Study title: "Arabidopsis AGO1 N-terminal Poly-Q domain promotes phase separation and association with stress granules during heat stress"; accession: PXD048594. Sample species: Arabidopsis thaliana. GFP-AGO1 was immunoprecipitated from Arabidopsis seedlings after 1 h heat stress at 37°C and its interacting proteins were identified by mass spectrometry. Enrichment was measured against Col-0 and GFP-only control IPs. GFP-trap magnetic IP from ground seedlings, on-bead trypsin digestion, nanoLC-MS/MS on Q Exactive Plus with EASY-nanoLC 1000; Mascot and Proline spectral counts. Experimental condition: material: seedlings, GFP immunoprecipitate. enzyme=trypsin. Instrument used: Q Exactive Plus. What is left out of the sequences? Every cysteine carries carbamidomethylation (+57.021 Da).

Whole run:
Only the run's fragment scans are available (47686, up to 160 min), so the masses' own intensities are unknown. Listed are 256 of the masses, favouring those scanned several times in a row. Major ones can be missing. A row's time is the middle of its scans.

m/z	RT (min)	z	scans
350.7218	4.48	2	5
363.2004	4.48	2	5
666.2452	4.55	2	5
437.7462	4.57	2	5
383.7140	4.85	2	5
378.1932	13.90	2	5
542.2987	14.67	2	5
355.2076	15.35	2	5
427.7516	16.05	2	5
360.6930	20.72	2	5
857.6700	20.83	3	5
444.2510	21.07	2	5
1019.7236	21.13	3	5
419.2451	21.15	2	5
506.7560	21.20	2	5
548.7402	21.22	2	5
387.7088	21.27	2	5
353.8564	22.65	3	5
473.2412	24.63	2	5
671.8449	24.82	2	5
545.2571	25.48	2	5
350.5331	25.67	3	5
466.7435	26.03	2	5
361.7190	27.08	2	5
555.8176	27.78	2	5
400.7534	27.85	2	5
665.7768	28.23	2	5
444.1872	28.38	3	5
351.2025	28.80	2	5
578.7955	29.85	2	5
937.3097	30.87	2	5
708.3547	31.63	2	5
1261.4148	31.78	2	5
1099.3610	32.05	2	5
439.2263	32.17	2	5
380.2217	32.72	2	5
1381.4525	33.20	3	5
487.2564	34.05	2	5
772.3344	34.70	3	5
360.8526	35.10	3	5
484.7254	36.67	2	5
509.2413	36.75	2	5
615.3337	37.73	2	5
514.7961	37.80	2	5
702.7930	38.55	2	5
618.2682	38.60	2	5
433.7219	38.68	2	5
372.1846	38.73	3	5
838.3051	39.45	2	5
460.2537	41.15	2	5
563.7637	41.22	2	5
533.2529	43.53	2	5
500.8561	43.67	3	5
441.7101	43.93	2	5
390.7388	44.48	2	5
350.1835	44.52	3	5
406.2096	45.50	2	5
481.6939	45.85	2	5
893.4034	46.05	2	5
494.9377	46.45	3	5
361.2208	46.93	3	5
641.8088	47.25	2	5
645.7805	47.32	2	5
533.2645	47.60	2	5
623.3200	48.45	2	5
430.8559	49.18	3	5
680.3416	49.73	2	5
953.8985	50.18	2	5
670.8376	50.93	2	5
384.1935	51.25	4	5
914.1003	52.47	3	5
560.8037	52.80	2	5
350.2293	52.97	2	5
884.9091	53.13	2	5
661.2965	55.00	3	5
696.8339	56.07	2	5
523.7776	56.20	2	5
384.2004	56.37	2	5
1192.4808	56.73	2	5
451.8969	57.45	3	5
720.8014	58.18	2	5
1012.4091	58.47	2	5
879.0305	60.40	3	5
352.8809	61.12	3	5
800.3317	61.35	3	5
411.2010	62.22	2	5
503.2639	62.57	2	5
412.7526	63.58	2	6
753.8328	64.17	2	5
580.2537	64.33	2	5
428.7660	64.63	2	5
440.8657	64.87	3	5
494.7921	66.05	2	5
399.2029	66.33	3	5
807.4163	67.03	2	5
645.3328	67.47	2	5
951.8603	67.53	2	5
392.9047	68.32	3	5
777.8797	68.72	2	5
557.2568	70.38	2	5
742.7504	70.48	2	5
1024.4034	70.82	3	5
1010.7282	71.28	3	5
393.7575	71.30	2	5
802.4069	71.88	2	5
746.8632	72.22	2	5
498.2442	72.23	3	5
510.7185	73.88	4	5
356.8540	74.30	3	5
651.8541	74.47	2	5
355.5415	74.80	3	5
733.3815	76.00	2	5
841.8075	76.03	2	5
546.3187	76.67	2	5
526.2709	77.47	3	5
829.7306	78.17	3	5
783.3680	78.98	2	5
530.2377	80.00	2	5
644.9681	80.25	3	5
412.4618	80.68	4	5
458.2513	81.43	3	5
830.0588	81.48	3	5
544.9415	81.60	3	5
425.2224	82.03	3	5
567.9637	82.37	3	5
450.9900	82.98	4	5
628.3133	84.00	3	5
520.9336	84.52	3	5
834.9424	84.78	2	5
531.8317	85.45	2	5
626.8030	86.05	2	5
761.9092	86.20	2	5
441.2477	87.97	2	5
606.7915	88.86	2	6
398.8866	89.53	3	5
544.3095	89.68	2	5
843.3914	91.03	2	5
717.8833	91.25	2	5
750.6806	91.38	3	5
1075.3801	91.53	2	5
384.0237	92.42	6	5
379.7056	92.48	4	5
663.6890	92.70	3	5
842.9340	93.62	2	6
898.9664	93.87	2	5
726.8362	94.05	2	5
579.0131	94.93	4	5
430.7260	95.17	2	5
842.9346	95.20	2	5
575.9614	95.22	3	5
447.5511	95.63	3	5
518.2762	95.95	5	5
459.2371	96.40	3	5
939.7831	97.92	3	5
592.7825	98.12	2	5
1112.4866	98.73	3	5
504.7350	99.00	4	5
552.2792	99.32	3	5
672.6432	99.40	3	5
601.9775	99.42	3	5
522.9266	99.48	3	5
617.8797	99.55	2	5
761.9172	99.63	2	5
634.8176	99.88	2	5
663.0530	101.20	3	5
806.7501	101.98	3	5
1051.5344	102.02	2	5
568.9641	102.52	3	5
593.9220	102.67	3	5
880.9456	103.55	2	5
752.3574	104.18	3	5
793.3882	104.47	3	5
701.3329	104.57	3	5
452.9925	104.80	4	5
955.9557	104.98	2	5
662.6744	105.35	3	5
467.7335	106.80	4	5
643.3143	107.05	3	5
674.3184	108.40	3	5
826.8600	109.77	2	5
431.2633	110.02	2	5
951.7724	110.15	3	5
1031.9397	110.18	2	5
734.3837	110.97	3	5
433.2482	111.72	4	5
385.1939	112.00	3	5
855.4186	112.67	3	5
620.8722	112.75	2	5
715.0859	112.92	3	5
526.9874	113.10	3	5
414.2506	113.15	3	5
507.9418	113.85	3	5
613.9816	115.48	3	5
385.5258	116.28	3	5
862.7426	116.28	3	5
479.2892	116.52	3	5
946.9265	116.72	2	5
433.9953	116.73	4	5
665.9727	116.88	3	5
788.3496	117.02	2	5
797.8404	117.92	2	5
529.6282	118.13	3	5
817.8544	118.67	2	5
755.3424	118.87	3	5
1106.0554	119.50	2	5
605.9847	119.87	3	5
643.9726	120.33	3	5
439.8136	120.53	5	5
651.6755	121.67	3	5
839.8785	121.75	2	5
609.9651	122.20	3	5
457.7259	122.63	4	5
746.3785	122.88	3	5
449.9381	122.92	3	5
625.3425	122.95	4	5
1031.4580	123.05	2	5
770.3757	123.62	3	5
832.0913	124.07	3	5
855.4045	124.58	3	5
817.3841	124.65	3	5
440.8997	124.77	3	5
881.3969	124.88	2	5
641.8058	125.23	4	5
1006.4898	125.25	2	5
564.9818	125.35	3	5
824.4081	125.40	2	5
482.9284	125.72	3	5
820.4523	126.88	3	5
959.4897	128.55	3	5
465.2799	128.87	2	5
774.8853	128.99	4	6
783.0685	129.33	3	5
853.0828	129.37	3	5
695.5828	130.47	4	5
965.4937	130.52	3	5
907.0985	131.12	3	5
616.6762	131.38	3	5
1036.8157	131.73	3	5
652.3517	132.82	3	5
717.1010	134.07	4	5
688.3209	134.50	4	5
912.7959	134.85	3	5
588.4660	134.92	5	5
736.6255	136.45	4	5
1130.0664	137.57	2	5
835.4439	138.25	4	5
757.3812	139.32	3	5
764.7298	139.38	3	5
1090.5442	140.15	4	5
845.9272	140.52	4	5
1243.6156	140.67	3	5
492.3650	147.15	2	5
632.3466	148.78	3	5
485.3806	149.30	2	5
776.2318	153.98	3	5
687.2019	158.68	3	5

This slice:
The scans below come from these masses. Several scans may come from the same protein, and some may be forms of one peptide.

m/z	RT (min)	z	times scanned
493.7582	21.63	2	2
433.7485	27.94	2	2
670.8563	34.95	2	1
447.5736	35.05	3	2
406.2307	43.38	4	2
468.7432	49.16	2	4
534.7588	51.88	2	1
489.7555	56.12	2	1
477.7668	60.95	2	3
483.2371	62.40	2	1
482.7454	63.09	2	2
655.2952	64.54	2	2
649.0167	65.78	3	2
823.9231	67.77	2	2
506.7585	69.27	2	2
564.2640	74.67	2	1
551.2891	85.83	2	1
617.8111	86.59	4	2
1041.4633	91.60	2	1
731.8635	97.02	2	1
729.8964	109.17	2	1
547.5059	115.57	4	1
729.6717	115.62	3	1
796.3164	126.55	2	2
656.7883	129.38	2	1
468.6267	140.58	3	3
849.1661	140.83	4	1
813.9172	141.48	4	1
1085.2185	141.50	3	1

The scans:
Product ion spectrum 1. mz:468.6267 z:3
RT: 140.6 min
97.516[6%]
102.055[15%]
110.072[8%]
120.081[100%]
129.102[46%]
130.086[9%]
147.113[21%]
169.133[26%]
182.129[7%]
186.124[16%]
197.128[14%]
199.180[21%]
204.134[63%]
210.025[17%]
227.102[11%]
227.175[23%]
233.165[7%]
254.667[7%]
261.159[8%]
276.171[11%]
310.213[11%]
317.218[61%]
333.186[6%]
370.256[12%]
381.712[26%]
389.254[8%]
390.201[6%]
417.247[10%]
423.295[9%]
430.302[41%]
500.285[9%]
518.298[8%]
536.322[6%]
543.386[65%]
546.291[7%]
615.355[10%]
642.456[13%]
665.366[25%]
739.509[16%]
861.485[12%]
Assignments: 147.113 y1 | 204.134 y2 | 317.218 y3 | 430.302 y4 | 543.386 y5 | 642.456 y6 | 739.509 y7 | 370.256 y7^2 | 276.171 b2 | 389.254 b3 | 536.322 b4 | 665.366 b5 | 333.186 b5^2 | 381.712 b6^2 | 861.485 b7 | 129.102 y1-H2O | 130.086 y1-NH3 | 186.124 b3-H2O^2 | 169.133 internal PV-CO | 197.128 internal PV | 199.180 internal LL-CO | 227.102 internal EP | 227.175 internal LL | 233.165 internal IF-CO | 261.159 internal IF | 310.213 internal PVL | 390.201 internal IFE | 423.295 internal PVLL | 518.298 internal KIFE | 102.055 imm(E) | 120.081 imm(F)
Assignment: FKIFEPVLLLGK
Match confidence: 99%
Other candidates: none found

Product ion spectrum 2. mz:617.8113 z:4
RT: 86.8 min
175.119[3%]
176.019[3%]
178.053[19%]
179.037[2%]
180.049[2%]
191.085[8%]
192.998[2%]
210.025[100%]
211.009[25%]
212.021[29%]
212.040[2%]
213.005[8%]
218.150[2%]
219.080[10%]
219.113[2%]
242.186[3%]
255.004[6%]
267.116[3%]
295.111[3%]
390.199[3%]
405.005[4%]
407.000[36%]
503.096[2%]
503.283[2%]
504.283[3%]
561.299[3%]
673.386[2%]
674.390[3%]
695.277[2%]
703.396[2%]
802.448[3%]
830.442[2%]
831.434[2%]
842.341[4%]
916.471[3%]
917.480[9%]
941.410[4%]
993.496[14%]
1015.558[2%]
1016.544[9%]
Assignments: 218.150 y2 | 390.199 y4 | 503.283 y5 | 673.386 y7 | 1015.558 y10 | 916.471 b9
Assignment: GKVIEACSAYRSMVDQGILGDAK
Match confidence: 90%
Other candidates: none found

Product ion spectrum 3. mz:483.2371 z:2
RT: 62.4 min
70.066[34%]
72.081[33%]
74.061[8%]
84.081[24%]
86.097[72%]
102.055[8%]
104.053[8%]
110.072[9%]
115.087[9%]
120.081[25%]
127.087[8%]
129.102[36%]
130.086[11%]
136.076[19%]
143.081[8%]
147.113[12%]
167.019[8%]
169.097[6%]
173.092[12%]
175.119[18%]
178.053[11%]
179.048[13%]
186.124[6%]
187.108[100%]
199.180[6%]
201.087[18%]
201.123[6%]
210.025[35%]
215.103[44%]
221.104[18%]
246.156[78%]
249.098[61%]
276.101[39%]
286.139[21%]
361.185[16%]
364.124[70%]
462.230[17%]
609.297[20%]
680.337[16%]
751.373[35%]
Assignments: 175.119 y1 | 246.156 y2 | 361.185 y3 | 462.230 y4 | 609.297 y5 | 680.337 y6 | 751.373 y7 | 215.103 b2 | 286.139 b3 | 187.108 a2 | 115.087 internal AA-CO | 143.081 internal AA | 72.081 imm(V) | 74.061 imm(T) | 120.081 imm(F)
Assignment: DVAAFTN(deam)AR
Match confidence: 99%
Other candidates: none found

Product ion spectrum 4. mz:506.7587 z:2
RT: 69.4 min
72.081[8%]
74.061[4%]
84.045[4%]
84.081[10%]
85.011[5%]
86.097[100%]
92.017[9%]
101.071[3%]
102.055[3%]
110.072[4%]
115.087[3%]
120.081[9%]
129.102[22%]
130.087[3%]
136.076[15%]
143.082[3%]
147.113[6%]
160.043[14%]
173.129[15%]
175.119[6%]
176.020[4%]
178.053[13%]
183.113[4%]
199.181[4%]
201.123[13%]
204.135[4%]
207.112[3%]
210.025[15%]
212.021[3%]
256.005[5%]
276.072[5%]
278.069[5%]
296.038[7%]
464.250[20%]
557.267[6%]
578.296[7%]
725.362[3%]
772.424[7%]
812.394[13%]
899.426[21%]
Assignments: 147.113 y1 | 204.135 y2 | 464.250 y4 | 578.296 y5 | 725.362 y6 | 812.394 y7 | 899.426 y8 | 201.123 b2 | 129.102 y1-H2O | 130.087 y1-NH3 | 183.113 b2-H2O | 173.129 a2 | 84.081 imm(K-NH3) | 86.097 imm(L/I) | 120.081 imm(F) | 136.076 imm(Y)
Assignment: ISSFNPYGK
Match confidence: 99%
Other candidates: none found

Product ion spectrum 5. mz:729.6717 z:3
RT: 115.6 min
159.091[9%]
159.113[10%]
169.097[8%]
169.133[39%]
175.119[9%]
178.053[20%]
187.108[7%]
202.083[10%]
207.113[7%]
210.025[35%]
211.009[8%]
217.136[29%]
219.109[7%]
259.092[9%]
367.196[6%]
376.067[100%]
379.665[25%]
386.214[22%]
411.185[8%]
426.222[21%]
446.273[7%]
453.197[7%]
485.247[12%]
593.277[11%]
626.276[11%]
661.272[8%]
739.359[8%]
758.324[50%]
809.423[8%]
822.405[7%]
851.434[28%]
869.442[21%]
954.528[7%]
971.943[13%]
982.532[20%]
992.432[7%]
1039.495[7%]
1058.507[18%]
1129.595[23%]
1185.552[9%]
Assignments: 175.119 y1 | 386.214 y4 | 661.272 y6 | 758.324 y7 | 379.665 y7^2 | 453.197 y8^2 | 992.432 y9 | 971.943 y17^2 | 217.136 a2
Assignment: LMPDKKDFGYSFPCDGPGR
Match confidence: 90%
Other candidates: none found

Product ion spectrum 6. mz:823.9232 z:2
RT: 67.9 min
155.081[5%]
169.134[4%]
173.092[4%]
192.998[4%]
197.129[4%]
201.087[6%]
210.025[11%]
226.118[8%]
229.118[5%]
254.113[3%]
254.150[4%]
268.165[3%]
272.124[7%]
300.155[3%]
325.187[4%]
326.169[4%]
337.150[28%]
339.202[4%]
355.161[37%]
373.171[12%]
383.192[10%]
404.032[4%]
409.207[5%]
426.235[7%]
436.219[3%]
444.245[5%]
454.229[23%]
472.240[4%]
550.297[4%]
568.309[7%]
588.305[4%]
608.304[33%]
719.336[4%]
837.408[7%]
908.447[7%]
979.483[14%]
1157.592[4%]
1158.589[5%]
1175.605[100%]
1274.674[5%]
Assignments: 608.304 y5 | 837.408 y7 | 908.447 y8 | 979.483 y9 | 1175.605 y11 | 588.305 y11^2 | 1274.674 y12 | 201.087 b2 | 272.124 b3 | 373.171 b4 | 472.240 b5 | 719.336 y6-NH3 | 1157.592 y11-H2O | 254.113 b3-H2O | 355.161 b4-H2O | 454.229 b5-H2O | 173.092 a2 | 444.245 a5 | 169.134 internal VP-CO | 197.129 internal VP | 226.118 internal QP | 268.165 internal PVA | 339.202 internal PVAA | 568.309 internal PVAATQ | 1158.589 y11-H2O 13C
Assignment: EAATVPVAATQPSYNK
Match confidence: 99%
Other candidates: none found

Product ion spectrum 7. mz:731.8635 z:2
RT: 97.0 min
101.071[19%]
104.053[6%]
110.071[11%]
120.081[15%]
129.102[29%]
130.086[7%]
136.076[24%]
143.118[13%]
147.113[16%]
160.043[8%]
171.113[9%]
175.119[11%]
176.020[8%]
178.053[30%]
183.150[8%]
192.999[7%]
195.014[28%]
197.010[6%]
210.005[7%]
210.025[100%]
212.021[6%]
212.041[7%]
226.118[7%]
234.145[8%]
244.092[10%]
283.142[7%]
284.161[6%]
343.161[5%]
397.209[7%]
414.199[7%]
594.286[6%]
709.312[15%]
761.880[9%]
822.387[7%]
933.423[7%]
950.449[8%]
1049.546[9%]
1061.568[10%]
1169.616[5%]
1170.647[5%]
Assignments: 147.113 y1 | 594.286 y5 | 709.312 y6 | 822.387 y7 | 950.449 y8 | 171.113 b2 | 414.199 b4 | 129.102 y1-H2O | 130.086 y1-NH3 | 933.423 y8-NH3 | 143.118 a2 | 343.161 internal QDV | 101.071 imm(Q) | 120.081 imm(F)
Assignment: GLQDVQIN(deam)DNFAK
Match confidence: 95%
Other candidates: none found

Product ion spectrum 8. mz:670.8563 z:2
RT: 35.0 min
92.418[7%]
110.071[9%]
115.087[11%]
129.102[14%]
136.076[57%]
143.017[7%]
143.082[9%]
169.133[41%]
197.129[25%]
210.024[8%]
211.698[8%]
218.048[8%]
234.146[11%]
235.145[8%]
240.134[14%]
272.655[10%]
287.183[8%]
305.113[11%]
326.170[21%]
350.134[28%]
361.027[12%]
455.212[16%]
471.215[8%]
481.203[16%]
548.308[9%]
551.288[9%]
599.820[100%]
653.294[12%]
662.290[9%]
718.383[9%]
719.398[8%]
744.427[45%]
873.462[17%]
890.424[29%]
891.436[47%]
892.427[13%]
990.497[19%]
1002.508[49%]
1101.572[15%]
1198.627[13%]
Assignments: 234.146 y2 | 548.308 y5 | 744.427 y7 | 873.462 y8 | 1002.508 y9 | 1101.572 y10 | 551.288 y10^2 | 1198.627 y11 | 599.820 y11^2 | 143.082 b2 | 240.134 b3 | 129.102 y1-H2O | 115.087 a2 | 326.170 internal PVE | 455.212 internal PVEE
Assignment: AAPVEEPVGEKSK
Match confidence: 99%
Other candidates: none found

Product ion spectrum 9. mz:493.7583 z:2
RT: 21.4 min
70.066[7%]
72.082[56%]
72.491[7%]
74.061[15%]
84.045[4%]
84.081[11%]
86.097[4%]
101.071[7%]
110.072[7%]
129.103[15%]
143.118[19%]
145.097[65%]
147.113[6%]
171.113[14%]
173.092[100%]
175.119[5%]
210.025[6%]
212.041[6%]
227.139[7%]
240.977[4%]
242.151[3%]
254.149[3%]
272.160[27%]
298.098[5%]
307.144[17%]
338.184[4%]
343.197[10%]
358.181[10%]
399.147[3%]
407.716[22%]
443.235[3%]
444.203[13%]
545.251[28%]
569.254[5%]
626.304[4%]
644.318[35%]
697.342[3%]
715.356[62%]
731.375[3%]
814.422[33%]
Assignments: 147.113 y1 | 307.144 y2 | 444.203 y3 | 545.251 y4 | 644.318 y5 | 715.356 y6 | 358.181 y6^2 | 814.422 y7 | 407.716 y7^2 | 443.235 y8^2 | 173.092 b2 | 272.160 b3 | 343.197 b4 | 129.103 y1-H2O | 626.304 y5-H2O | 697.342 y6-H2O | 254.149 b3-H2O | 74.061 a1 | 145.097 a2 | 143.118 internal AV-CO | 171.113 internal AV | 242.151 internal AVA | 298.098 internal HC | 338.184 internal VTH | 399.147 internal THC | 72.082 imm(V) | 84.081 imm(K-NH3) | 110.072 imm(H)
Assignment: TAVAVTHCK
Match confidence: 99%
Other candidates: none found

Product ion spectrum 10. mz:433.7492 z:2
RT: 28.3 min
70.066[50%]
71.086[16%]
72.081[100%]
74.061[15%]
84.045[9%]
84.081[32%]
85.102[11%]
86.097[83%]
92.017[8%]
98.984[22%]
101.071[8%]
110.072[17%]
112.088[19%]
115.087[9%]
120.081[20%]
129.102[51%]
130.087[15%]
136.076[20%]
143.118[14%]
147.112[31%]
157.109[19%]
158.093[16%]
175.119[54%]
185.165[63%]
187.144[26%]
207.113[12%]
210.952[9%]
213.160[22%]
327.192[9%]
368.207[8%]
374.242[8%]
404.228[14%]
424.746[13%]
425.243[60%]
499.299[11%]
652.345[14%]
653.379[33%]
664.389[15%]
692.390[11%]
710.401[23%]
Assignments: 175.119 y1 | 499.299 y5 | 710.401 y7 | 368.207 b3 | 692.390 b7 | 157.109 y1-H2O | 158.093 y1-NH3 | 664.389 a7 | 424.746 prec-H2O^2 | 425.243 prec-NH3^2 | 70.066 imm(P) | 72.081 imm(V) | 112.088 imm(R-NH3)
Assignment: RPNPAGVR
Match confidence: 30%
Other candidates: none of these, 70%

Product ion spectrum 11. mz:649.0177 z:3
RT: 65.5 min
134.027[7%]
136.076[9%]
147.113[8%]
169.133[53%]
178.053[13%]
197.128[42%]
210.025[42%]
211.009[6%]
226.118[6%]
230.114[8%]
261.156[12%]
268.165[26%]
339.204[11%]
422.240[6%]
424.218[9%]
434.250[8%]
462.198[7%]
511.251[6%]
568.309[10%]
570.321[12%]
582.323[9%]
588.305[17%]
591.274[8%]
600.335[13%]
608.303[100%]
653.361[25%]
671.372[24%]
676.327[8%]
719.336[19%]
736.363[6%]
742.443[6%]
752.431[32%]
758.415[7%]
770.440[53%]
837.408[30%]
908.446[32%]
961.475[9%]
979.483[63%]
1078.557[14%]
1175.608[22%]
Relative to scan 6, this peptide measures about 298.20 Da heavier. The peaks in common include scan 6's y5, y7, y8, y9, y11 and y11^2. Moved by the same mass: scan 6's b3 to 570.321 (b6 here), b4 to 671.372 (b7 here), b5 to 770.440 (b8 here).
Assignments: 147.113 y1 | 261.156 y2 | 424.218 y3 | 511.251 y4 | 608.303 y5 | 736.363 y6 | 837.408 y7 | 908.446 y8 | 979.483 y9 | 1078.557 y10 | 1175.608 y11 | 588.305 y11^2 | 570.321 b6 | 671.372 b7 | 770.440 b8 | 434.250 b9^2 | 591.274 y5-NH3 | 719.336 y6-NH3 | 961.475 y9-H2O | 653.361 b7-H2O | 752.431 b8-H2O | 742.443 a8 | 169.133 internal VP-CO | 197.128 internal VP | 226.118 internal QP | 230.114 internal TQ | 268.165 internal PVA | 339.204 internal PVAA | 462.198 internal PSYN | 568.309 internal PVAATQ | 136.076 imm(Y)
Assignment: VAKEAATVPVAATQPSYNK
Match confidence: 99%
Other candidates: none found

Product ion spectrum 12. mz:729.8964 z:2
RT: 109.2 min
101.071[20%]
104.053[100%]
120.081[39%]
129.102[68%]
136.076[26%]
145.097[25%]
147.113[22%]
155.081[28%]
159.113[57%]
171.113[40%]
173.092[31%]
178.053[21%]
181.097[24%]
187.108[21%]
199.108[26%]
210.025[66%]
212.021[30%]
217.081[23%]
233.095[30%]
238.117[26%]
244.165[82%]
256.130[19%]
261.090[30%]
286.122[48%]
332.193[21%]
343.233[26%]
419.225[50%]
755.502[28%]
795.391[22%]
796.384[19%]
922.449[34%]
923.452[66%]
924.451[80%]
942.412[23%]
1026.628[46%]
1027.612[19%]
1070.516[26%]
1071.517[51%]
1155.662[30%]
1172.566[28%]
Assignments: 147.113 y1 | 244.165 y2 | 343.233 y3 | 755.502 y7 | 1026.628 y10 | 1155.662 y11 | 173.092 b2 | 129.102 y1-H2O | 155.081 b2-H2O | 286.122 b3-H2O | 145.097 a2 | 104.053 imm(M)
Assignment: ATMEN(deam)GVLTVVVPK
Match confidence: 95%
Other candidates: none found

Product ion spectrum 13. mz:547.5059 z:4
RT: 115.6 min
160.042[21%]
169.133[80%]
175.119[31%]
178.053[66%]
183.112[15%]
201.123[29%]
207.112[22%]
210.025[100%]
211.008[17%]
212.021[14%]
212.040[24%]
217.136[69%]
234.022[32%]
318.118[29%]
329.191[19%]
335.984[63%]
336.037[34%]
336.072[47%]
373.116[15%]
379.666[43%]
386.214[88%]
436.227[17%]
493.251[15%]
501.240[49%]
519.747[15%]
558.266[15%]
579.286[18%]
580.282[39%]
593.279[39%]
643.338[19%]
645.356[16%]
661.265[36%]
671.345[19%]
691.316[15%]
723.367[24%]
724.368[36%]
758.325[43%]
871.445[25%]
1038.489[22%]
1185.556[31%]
The same neutral mass as scan 5, at another charge and at about the same time. The peaks in common include scan 5's y1, y4, y6, y7 and y7^2.
Assignments: 175.119 y1 | 329.191 y3 | 386.214 y4 | 501.240 y5 | 661.265 y6 | 758.325 y7 | 379.666 y7^2 | 217.136 a2 | 373.116 internal PCD
Assignment: LMPDKKDFGYSFPCDGPGR
Match confidence: 90%
Other candidates: none found

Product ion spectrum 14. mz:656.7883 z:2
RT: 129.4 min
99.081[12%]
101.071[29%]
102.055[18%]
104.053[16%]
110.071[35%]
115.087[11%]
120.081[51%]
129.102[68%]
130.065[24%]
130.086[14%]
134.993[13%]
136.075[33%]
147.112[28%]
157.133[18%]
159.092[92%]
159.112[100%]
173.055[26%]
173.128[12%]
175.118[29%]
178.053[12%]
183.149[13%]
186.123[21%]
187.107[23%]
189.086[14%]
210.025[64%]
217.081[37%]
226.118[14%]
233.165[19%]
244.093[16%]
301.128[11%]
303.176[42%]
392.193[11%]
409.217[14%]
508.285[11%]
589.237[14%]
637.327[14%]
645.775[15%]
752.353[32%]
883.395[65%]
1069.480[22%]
Assignments: 175.118 y1 | 409.217 y3 | 508.285 y4 | 637.327 y5 | 752.353 y6 | 883.395 y7 | 1069.480 y8 | 173.055 b2 | 244.093 b3 | 392.193 y3-NH3 | 102.055 imm(E) | 104.053 imm(M) | 120.081 imm(F) | 159.092 imm(W)
Assignment: DGAWMDEVFSR
Match confidence: 99%
Other candidates: none found

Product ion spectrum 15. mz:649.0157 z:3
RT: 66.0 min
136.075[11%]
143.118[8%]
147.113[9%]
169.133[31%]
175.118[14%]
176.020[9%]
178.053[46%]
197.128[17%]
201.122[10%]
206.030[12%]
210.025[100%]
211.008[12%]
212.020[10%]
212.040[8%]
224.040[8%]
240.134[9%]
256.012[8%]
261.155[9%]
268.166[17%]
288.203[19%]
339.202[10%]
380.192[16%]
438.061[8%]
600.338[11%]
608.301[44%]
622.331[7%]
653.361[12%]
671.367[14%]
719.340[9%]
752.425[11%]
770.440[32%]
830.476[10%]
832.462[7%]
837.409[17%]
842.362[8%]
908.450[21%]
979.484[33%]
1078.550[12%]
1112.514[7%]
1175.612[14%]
Same precursor as scan 11 and at about the same time. The peaks in common include scan 11's y1, y2, y5, y7, y8, y9, y10 and y11.
Assignments: 147.113 y1 | 261.155 y2 | 608.301 y5 | 837.409 y7 | 908.450 y8 | 979.484 y9 | 1078.550 y10 | 1175.612 y11 | 671.367 b7 | 770.440 b8 | 719.340 y6-NH3 | 653.361 b7-H2O | 752.425 b8-H2O | 143.118 a2 | 268.166 internal PVA | 339.202 internal PVAA | 136.075 imm(Y)
Assignment: VAKEAATVPVAATQPSYNK
Match confidence: 99%
Other candidates: none found

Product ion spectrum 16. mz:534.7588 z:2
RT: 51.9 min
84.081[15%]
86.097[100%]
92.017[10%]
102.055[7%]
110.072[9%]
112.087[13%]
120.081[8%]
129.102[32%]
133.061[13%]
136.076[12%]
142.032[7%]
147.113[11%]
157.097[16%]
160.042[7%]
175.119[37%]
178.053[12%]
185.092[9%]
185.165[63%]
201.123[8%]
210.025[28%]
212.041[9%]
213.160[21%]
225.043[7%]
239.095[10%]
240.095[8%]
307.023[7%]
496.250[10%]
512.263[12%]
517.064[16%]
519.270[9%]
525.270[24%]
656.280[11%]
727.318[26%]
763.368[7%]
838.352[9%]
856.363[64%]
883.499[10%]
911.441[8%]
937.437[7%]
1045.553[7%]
Assignments: 175.119 y1 | 496.250 y4 | 656.280 y5 | 727.318 y6 | 856.363 y7 | 213.160 b2 | 838.352 y7-H2O | 185.165 a2 | 86.097 imm(L/I) | 102.055 imm(E) | 112.087 imm(R-NH3) | 136.076 imm(Y)
Assignment: VIEACSAYR
Match confidence: 99%
Other candidates: none found

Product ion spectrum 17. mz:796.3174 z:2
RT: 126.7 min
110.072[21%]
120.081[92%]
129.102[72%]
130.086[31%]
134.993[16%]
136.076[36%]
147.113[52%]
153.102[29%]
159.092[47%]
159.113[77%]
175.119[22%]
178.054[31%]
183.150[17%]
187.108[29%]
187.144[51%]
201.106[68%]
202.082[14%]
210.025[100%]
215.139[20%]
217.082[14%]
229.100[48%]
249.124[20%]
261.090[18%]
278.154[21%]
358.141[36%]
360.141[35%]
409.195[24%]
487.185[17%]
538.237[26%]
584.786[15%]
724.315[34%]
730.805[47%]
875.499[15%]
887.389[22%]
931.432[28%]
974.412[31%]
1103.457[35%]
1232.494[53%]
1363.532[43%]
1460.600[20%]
Assignments: 147.113 y1 | 278.154 y2 | 409.195 y3 | 538.237 y4 | 724.315 y5 | 887.389 y6 | 974.412 y7 | 1103.457 y8 | 1232.494 y9 | 1363.532 y10 | 1460.600 y11 | 730.805 y11^2 | 229.100 b2 | 360.141 b3 | 129.102 y1-H2O | 130.086 y1-NH3 | 201.106 a2 | 217.082 internal ES | 261.090 internal ME | 358.141 internal PME | 487.185 internal PMEE | 136.076 imm(Y) | 159.092 imm(W)
Assignment: MPMEESYWEMMK
Match confidence: 99%
Other candidates: none found

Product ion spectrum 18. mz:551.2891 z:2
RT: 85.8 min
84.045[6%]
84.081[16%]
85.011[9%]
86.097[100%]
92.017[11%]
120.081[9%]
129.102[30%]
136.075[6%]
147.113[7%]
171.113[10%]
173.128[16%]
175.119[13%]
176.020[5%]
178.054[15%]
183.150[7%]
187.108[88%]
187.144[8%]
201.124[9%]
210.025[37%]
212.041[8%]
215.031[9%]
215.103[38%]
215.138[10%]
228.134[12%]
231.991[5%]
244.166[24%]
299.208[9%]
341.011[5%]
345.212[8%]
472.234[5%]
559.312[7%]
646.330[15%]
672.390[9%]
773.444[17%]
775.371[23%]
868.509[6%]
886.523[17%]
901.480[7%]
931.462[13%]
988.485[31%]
Assignments: 175.119 y1 | 646.330 y5 | 775.371 y6 | 931.462 y8 | 988.485 y9 | 171.113 b2 | 228.134 b3 | 84.045 imm(E-H2O) | 86.097 imm(L/I)
Assignment: IGGVEGEWVR
Match confidence: 99%
Other candidates: none found

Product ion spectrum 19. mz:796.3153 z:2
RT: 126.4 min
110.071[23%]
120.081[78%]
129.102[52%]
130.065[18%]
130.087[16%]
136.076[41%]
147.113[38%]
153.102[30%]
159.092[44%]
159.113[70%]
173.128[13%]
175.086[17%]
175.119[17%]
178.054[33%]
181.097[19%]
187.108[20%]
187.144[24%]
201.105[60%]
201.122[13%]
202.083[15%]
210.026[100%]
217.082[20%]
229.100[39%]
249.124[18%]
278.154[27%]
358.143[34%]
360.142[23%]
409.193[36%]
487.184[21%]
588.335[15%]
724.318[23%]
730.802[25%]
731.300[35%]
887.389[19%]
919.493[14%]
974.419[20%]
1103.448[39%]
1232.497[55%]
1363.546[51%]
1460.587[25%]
Same precursor as scan 17 and at about the same time. Shared peaks include scan 17's y5, y6, y7, y8, y9, y10, y11 and y11^2.
Assignments: 147.113 y1 | 278.154 y2 | 409.193 y3 | 724.318 y5 | 887.389 y6 | 974.419 y7 | 1103.448 y8 | 1232.497 y9 | 1363.546 y10 | 1460.587 y11 | 730.802 y11^2 | 229.100 b2 | 360.142 b3 | 129.102 y1-H2O | 130.087 y1-NH3 | 201.105 a2 | 217.082 internal ES | 358.143 internal PME | 487.184 internal PMEE | 136.076 imm(Y) | 159.092 imm(W) | 731.300 y11^2 13C
Assignment: MPMEESYWEMMK
Match confidence: 99%
Other candidates: none found

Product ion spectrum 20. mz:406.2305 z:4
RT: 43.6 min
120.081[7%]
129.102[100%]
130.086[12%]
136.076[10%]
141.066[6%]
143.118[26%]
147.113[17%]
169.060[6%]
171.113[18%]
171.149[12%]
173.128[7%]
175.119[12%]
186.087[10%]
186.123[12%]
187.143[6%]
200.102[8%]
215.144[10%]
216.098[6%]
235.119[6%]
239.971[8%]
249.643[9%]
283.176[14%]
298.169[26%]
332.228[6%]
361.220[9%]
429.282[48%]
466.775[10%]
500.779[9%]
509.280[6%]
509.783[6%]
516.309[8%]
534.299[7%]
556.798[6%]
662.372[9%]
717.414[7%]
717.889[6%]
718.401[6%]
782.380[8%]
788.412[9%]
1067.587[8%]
Assignments: 147.113 y1 | 332.228 y3 | 429.282 y4 | 215.144 y4^2 | 1067.587 y11 | 534.299 y11^2 | 662.372 y14^2 | 171.113 b2 | 129.102 y1-H2O | 130.086 y1-NH3 | 717.889 y15-NH3^2 | 143.118 a2 | 283.176 internal KPG
Assignment: VAQGAKPGEGGQLPGKK
Match confidence: 90%
Other candidates: none found

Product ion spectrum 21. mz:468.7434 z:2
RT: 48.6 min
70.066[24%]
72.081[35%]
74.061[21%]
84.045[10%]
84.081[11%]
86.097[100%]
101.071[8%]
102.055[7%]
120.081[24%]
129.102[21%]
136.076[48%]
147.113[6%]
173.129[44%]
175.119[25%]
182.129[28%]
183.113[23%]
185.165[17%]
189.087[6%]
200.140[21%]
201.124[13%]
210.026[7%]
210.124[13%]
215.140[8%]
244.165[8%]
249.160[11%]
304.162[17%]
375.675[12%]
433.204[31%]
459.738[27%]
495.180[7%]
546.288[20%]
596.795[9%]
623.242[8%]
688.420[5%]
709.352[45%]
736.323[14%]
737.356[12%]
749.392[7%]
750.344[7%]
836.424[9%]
Assignments: 175.119 y1 | 304.162 y2 | 433.204 y3 | 546.288 y4 | 709.352 y5 | 210.124 b2-H2O | 101.071 a1 | 200.140 a2 | 459.738 prec-H2O^2 | 72.081 imm(V) | 84.045 imm(E-H2O) | 86.097 imm(L/I) | 102.055 imm(E) | 136.076 imm(Y)
Assignment: QVYIEER
Match confidence: 99%
Other candidates: none found

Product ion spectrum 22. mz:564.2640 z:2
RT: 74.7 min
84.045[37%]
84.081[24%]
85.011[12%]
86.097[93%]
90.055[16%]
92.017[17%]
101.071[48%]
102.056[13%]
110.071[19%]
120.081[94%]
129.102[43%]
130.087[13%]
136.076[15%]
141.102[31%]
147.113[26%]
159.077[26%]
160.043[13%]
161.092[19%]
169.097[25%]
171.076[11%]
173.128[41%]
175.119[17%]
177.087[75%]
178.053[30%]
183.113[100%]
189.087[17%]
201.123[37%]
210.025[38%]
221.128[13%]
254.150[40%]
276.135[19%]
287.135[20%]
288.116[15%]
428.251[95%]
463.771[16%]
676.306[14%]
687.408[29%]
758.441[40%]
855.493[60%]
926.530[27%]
Assignments: 90.055 y1 | 177.087 y2 | 189.087 b2 | 676.306 b7 | 159.077 y2-H2O | 287.135 y3-H2O | 288.116 y3-NH3 | 171.076 b2-H2O | 161.092 a2 | 84.045 imm(E-H2O) | 101.071 imm(Q) | 102.056 imm(E) | 120.081 imm(F)
Assignment: TSTGEVTFQSA
Match confidence: 90%
Other candidates: none found
Further peaks fit a co-eluting peptide: VTAPAGELQLK/2 at m/z 563.83, with 147.113 y1 | 201.123 b2 | 687.408 y6 | 758.441 y7 | 855.493 y8 | 926.530 y9

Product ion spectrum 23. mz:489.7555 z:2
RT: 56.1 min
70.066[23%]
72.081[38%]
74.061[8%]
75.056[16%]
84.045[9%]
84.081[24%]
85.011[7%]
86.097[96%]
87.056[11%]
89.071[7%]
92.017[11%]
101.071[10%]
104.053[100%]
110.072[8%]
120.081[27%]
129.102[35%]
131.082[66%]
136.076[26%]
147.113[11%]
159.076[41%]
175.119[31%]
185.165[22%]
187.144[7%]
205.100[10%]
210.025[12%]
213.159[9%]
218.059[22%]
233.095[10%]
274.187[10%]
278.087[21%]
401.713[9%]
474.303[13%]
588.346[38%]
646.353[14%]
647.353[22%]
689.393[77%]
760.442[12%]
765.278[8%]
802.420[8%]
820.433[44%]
Assignments: 175.119 y1 | 274.187 y2 | 474.303 y4 | 588.346 y5 | 689.393 y6 | 820.433 y7 | 159.076 b2 | 802.420 y7-H2O | 401.713 y7-H2O^2 | 131.082 a2 | 185.165 internal LV-CO | 205.100 internal MT-CO | 213.159 internal LV | 233.095 internal MT | 72.081 imm(V) | 74.061 imm(T) | 86.097 imm(L/I) | 87.056 imm(N) | 104.053 imm(M)
Assignment: SAMTNSLVR
Match confidence: 99%
Other candidates: none found

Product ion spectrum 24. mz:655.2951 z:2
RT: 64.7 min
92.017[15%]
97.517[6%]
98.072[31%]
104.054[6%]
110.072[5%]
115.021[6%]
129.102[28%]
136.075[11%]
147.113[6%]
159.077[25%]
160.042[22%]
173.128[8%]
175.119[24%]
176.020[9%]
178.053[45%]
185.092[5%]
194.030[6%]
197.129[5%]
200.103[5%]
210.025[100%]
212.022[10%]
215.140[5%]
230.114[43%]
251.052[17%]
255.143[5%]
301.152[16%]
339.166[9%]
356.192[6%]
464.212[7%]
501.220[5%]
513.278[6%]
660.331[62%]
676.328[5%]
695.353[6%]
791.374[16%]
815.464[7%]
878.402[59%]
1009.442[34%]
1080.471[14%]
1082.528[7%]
Assignments: 175.119 y1 | 464.212 y4 | 660.331 y6 | 791.374 y7 | 878.402 y8 | 1009.442 y9 | 1080.471 y10 | 159.077 b2 | 230.114 b3 | 301.152 b4 | 501.220 b6-H2O | 197.129 internal PV | 200.103 internal GAA | 104.054 imm(M)
Assignment: TGAAMSMPVSSDR
Match confidence: 99%
Other candidates: none found

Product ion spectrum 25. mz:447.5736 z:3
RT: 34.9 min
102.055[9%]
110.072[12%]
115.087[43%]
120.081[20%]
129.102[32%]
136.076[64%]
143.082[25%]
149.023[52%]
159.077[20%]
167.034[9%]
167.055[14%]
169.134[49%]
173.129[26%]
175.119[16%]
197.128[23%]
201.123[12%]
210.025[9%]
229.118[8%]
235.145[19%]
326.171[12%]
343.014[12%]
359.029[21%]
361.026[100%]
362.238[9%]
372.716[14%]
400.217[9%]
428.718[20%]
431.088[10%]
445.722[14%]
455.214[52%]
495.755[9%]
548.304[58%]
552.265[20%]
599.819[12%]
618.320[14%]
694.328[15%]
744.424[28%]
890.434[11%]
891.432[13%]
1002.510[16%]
Same neutral mass as scan 8, at another charge and at about the same time. Recurring here: scan 8's b2, y5, y7, y9 and y11^2.
Assignments: 362.238 y3 | 548.304 y5 | 744.424 y7 | 372.716 y7^2 | 1002.510 y9 | 599.819 y11^2 | 400.217 y11^3 | 143.082 b2 | 129.102 y1-H2O | 115.087 a2 | 326.171 internal PVE | 455.214 internal PVEE | 552.265 internal PVEEP | 102.055 imm(E)
Assignment: AAPVEEPVGEKSK
Match confidence: 99%
Other candidates: none found

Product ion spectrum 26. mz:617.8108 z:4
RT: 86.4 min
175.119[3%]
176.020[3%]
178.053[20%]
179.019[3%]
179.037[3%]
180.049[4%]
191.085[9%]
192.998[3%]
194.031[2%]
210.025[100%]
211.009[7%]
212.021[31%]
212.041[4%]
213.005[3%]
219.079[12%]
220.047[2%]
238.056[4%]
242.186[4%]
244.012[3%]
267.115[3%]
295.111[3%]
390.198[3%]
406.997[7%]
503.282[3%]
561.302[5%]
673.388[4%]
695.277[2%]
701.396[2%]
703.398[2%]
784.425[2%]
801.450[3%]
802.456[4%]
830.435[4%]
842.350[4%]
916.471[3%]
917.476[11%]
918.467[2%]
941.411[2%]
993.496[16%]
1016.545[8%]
The same precursor as scan 2 and at about the same time. The peaks in common include scan 2's y4, y5 and y7.
Assignments: 390.198 y4 | 503.282 y5 | 673.388 y7 | 801.450 y8 | 784.425 y8-NH3
Assignment: GKVIEACSAYRSMVDQGILGDAK
Match confidence: 60%
Other candidates: none of these, 40%

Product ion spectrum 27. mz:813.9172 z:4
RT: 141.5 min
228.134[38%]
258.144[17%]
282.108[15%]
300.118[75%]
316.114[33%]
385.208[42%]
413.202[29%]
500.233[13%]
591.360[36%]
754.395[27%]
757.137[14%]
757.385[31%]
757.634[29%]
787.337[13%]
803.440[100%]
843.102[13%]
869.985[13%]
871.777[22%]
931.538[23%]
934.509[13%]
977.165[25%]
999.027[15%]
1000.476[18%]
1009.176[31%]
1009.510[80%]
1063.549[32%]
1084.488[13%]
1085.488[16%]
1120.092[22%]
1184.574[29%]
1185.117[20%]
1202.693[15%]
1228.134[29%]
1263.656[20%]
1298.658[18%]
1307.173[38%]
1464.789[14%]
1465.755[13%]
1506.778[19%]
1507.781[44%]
Assignments: 591.360 y5 | 803.440 y7 | 931.538 y8 | 1202.693 y11 | 869.985 y15^2 | 934.509 y16^2 | 999.027 y17^2 | 1063.549 y18^2 | 1120.092 y19^2 | 1228.134 y21^2 | 1263.656 y22^2 | 1307.173 y23^2 | 871.777 y23^3 | 1009.176 y27^3 | 757.137 y27^4 | 228.134 b2 | 1298.658 y23-NH3^2 | 282.108 internal PSD-H2O | 300.118 internal PSD | 413.202 internal LPSD | 500.233 internal PSDIS | 757.385 y27^4 13C | 757.634 y27^4 13C2 | 1009.510 y27^3 13C
Assignment: NLPSDISASEIEEEFKNFGTIKPDGVFLR
Match confidence: 90%
Other candidates: none found

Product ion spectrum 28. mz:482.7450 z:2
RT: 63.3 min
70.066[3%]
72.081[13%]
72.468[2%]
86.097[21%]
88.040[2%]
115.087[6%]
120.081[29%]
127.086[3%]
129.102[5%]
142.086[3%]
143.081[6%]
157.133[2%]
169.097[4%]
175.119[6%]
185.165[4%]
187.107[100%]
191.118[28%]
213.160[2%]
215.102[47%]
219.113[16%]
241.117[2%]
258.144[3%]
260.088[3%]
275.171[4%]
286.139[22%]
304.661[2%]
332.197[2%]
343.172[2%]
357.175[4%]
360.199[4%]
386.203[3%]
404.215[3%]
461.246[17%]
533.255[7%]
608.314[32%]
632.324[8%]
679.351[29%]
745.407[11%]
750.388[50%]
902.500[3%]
Compared with scan 3, the neutral mass is about 0.98 Da lighter. Shared peaks include that scan's b2, b3 and y1. Shifted by that mass: scan 3's y3 to 360.199, y4 to 461.246, y5 to 608.314, y6 to 679.351, y7 to 750.388.
Assignments: 175.119 y1 | 360.199 y3 | 461.246 y4 | 608.314 y5 | 304.661 y5^2 | 679.351 y6 | 750.388 y7 | 215.102 b2 | 286.139 b3 | 357.175 b4 | 343.172 y3-NH3 | 88.040 a1 | 187.107 a2 | 258.144 a3 | 115.087 internal AA-CO | 143.081 internal AA | 72.081 imm(V) | 120.081 imm(F)
Assignment: DVAAFTNAR
Match confidence: 99%
Other candidates: none found
Further peaks fit a co-eluting peptide: AFLVEEQK/2 at m/z 482.26, with 219.113 b2 | 275.171 y2 | 332.197 b3 | 404.215 y3 | 533.255 y4 | 632.324 y5 | 745.407 y6

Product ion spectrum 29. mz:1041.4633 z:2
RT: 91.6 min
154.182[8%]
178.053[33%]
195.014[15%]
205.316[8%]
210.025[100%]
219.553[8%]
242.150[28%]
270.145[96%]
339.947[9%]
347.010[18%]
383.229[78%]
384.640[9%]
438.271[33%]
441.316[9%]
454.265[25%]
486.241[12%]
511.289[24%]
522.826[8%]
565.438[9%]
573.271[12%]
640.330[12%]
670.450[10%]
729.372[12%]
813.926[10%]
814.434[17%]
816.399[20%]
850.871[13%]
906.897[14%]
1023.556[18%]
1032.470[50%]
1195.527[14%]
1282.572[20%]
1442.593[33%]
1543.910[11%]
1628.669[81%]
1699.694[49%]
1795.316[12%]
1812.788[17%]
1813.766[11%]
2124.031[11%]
Assignments: 486.241 y4 | 573.271 y5 | 729.372 y7 | 816.399 y8 | 1032.470 y10 | 1195.527 y11 | 1282.572 y12 | 1442.593 y13 | 1628.669 y15 | 1699.694 y16 | 1812.788 y17 | 906.897 y17^2 | 270.145 b3 | 383.229 b4 | 454.265 b5 | 511.289 b6 | 640.330 b7 | 242.150 a3
Assignment: (ac)-AGVLAGECSYSESGVSSHSR
Match confidence: 99%
Other candidates: none found

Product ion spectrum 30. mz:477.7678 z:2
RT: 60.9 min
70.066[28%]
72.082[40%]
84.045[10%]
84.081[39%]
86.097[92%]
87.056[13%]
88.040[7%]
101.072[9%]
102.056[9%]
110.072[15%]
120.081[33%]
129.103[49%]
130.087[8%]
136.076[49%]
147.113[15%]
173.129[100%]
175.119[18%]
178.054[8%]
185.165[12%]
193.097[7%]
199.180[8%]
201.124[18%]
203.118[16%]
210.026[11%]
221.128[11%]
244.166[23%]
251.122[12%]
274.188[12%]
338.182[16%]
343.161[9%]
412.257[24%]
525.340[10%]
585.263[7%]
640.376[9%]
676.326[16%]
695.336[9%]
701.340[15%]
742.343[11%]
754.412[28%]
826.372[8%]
Assignments: 147.113 y1 | 244.166 y2 | 412.257 y4 | 525.340 y5 | 754.412 y7 | 201.124 b2 | 129.103 y1-H2O | 130.087 y1-NH3 | 173.129 a2 | 343.161 internal LND | 70.066 imm(P) | 84.081 imm(K-NH3) | 86.097 imm(L/I) | 87.056 imm(N) | 88.040 imm(D)
Assignment: SLNDLPAPK
Match confidence: 99%
Other candidates: none found

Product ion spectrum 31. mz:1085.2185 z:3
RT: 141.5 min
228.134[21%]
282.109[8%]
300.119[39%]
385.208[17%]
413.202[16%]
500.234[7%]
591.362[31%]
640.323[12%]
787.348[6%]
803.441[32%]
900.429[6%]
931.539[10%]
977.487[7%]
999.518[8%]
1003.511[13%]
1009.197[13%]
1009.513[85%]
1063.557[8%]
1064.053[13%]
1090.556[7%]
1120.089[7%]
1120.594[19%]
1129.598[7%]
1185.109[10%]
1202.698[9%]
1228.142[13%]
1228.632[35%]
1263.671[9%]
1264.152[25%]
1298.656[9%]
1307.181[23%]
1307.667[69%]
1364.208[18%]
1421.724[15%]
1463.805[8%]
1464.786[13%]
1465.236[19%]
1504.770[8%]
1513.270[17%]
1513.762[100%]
Relative to scan 27, this peptide measures about 0.99 Da heavier. Recurring here: that scan's b2, y5, y7, y8 and y11. Moved by the same mass, divided by the ion's charge: that scan's y17^2 to 999.518, y18^2 to 1064.053, y19^2 to 1120.594, y21^2 to 1228.632, y22^2 to 1264.152.
Assignments: 591.362 y5 | 803.441 y7 | 931.539 y8 | 1202.698 y11 | 1464.786 y13 | 999.518 y17^2 | 1064.053 y18^2 | 1120.594 y19^2 | 1185.109 y20^2 | 1228.632 y21^2 | 1264.152 y22^2 | 1307.667 y23^2 | 1364.208 y24^2 | 1421.724 y25^2 | 1465.236 y26^2 | 1513.762 y27^2 | 1009.513 y27^3 | 228.134 b2 | 640.323 b6 | 1298.656 y23-H2O^2 | 1504.770 y27-H2O^2 | 282.109 internal PSD-H2O | 300.119 internal PSD | 413.202 internal LPSD | 500.234 internal PSDIS
Assignment: NLPSDISASEIEEEFKN(deam)FGTIKPDGVFLR
Match confidence: 85%
Other candidates: none of these, 15%

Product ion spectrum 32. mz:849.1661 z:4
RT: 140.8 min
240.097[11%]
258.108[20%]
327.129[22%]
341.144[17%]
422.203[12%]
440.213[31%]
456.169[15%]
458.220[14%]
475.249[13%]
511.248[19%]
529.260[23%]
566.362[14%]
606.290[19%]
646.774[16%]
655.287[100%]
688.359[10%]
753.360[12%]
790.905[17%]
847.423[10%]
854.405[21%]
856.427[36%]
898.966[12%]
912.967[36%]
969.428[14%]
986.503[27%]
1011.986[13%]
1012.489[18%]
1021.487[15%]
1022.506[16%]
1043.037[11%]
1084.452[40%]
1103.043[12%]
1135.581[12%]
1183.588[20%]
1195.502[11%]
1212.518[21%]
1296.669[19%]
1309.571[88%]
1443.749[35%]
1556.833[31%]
Assignments: 475.249 y4 | 606.290 y5 | 753.360 y6 | 854.405 y7 | 969.428 y8 | 1084.452 y9 | 1212.518 y10 | 1309.571 y11 | 655.287 y11^2 | 258.108 b2 | 458.220 b4 | 529.260 b5 | 790.905 b15^2 | 856.427 b16^2 | 912.967 b17^2 | 986.503 b18^2 | 1043.037 b19^2 | 847.423 b23^3 | 1195.502 y10-NH3 | 646.774 y11-NH3^2 | 240.097 b2-H2O | 327.129 b3-H2O | 440.213 b4-H2O | 511.248 b5-H2O | 341.144 internal PQD | 456.169 internal PQDD
Assignment: EQSLAPFDKLHTGVGMIFLPQDDTFMQEAK
Match confidence: 99%
Other candidates: none found

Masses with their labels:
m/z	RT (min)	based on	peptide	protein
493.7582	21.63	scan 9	TAVAVTHCK	RPS16C (or a close relative)
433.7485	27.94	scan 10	RPNPAGVR (only a guess)	Uncharacterized protein (A0A5S9YAR6), if the peptide is right
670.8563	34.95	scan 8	AAPVEEPVGEKSK	Uncharacterized protein (A0A5S9YAR6)
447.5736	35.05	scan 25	AAPVEEPVGEKSK	Uncharacterized protein (A0A5S9YAR6)
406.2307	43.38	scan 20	VAQGAKPGEGGQLPGKK	GLU1 (or a close relative)
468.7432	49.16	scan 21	QVYIEER	Uncharacterized protein (A0A5S9YAR6)
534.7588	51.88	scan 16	VIEACSAYR	At5g61990
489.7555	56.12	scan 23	SAMTNSLVR	hypothetical protein (A0A654G3Y3)
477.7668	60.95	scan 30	SLNDLPAPK	SKIP
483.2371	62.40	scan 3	DVAAFTN(deam)AR	HSP18.1
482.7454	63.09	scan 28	DVAAFTNAR	HSP18.1
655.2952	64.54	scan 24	TGAAMSMPVSSDR	SKIP
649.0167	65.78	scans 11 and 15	VAKEAATVPVAATQPSYNK	Uncharacterized protein (A0A5S9YAR6)
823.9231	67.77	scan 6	EAATVPVAATQPSYNK	Uncharacterized protein (A0A5S9YAR6)
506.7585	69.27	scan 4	ISSFNPYGK	GLU1
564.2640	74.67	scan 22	TSTGEVTFQSA	GLU1
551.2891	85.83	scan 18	IGGVEGEWVR	hypothetical protein (A0A654G3Y3)
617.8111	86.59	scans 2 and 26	GKVIEACSAYRSMVDQGILGDAK	At5g61990
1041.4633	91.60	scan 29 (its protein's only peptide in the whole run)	(ac)-AGVLAGECSYSESGVSSHSR	CYCT1-5 (rests on one peptide)
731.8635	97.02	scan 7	GLQDVQIN(deam)DNFAK	SKIP
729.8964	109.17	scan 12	ATMEN(deam)GVLTVVVPK	HSP18.1
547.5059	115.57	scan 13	LMPDKKDFGYSFPCDGPGR	psaB
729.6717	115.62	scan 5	LMPDKKDFGYSFPCDGPGR	psaB
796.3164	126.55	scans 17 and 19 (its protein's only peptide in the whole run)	MPMEESYWEMMK	LAP2 (or a close relative) (rests on one peptide)
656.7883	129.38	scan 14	DGAWMDEVFSR	CYOP
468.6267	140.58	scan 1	FKIFEPVLLLGK	RPS16C (or a close relative)
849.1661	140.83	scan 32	EQSLAPFDKLHTGVGMIFLPQDDTFMQEAK	GLU1
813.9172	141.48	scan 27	NLPSDISASEIEEEFKNFGTIKPDGVFLR	Uncharacterized protein (A0A5S9YAR6)
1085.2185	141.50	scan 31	NLPSDISASEIEEEFKN(deam)FGTIKPDGVFLR	Uncharacterized protein (A0A5S9YAR6)

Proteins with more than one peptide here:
- Scans 1 and 9: 2 peptides of Small ribosomal subunit protein uS9x (RPS16C, Q42340). These scans cover residues 18-26 and 49-60 of its 146 residues. Each could also come from a close relative.
- Scans 2 and 16: 2 peptides of Pentatricopeptide repeat-containing protein At5g61990, mitochondrial (At5g61990, Q9FIT7). These scans cover residues 571-593 of its 974 residues. Scan 26 may belong here too.
- Scans 3, 12 and 28: 2 peptides of 18.1 kDa class I heat shock protein (HSP18.1, P19037). These scans cover residues 45-53 and 131-144 of its 161 residues.
- Scans 4, 20, 22 and 32: 4 peptides of Ferredoxin-dependent glutamate synthase 1, chloroplastic/mitochondrial (GLU1, Q9ZNZ7). These scans cover residues 166-195, 519-527, 1067-1083 and 1612-1622 of its 1622 residues. 1 of the peptides could also come from a close relative.
- Scans 6, 8, 11, 15, 21, 25, 27 and 31: 5 peptides of Uncharacterized protein (AN1_LOCUS24596, A0A5S9YAR6). These scans cover residues 228-240, 249-267, 327-355 and 391-397 of its 455 residues. Scan 10 may belong here too.
- Scans 7, 24 and 30: 3 peptides of SNW/SKI-interacting protein (SKIP, O80653). These scans cover residues 3-11, 285-297 and 347-359 of its 613 residues.
- Scans 18 and 23: 2 peptides of hypothetical protein (At5g25280, A0A654G3Y3). These scans cover residues 166-184 of its 220 residues.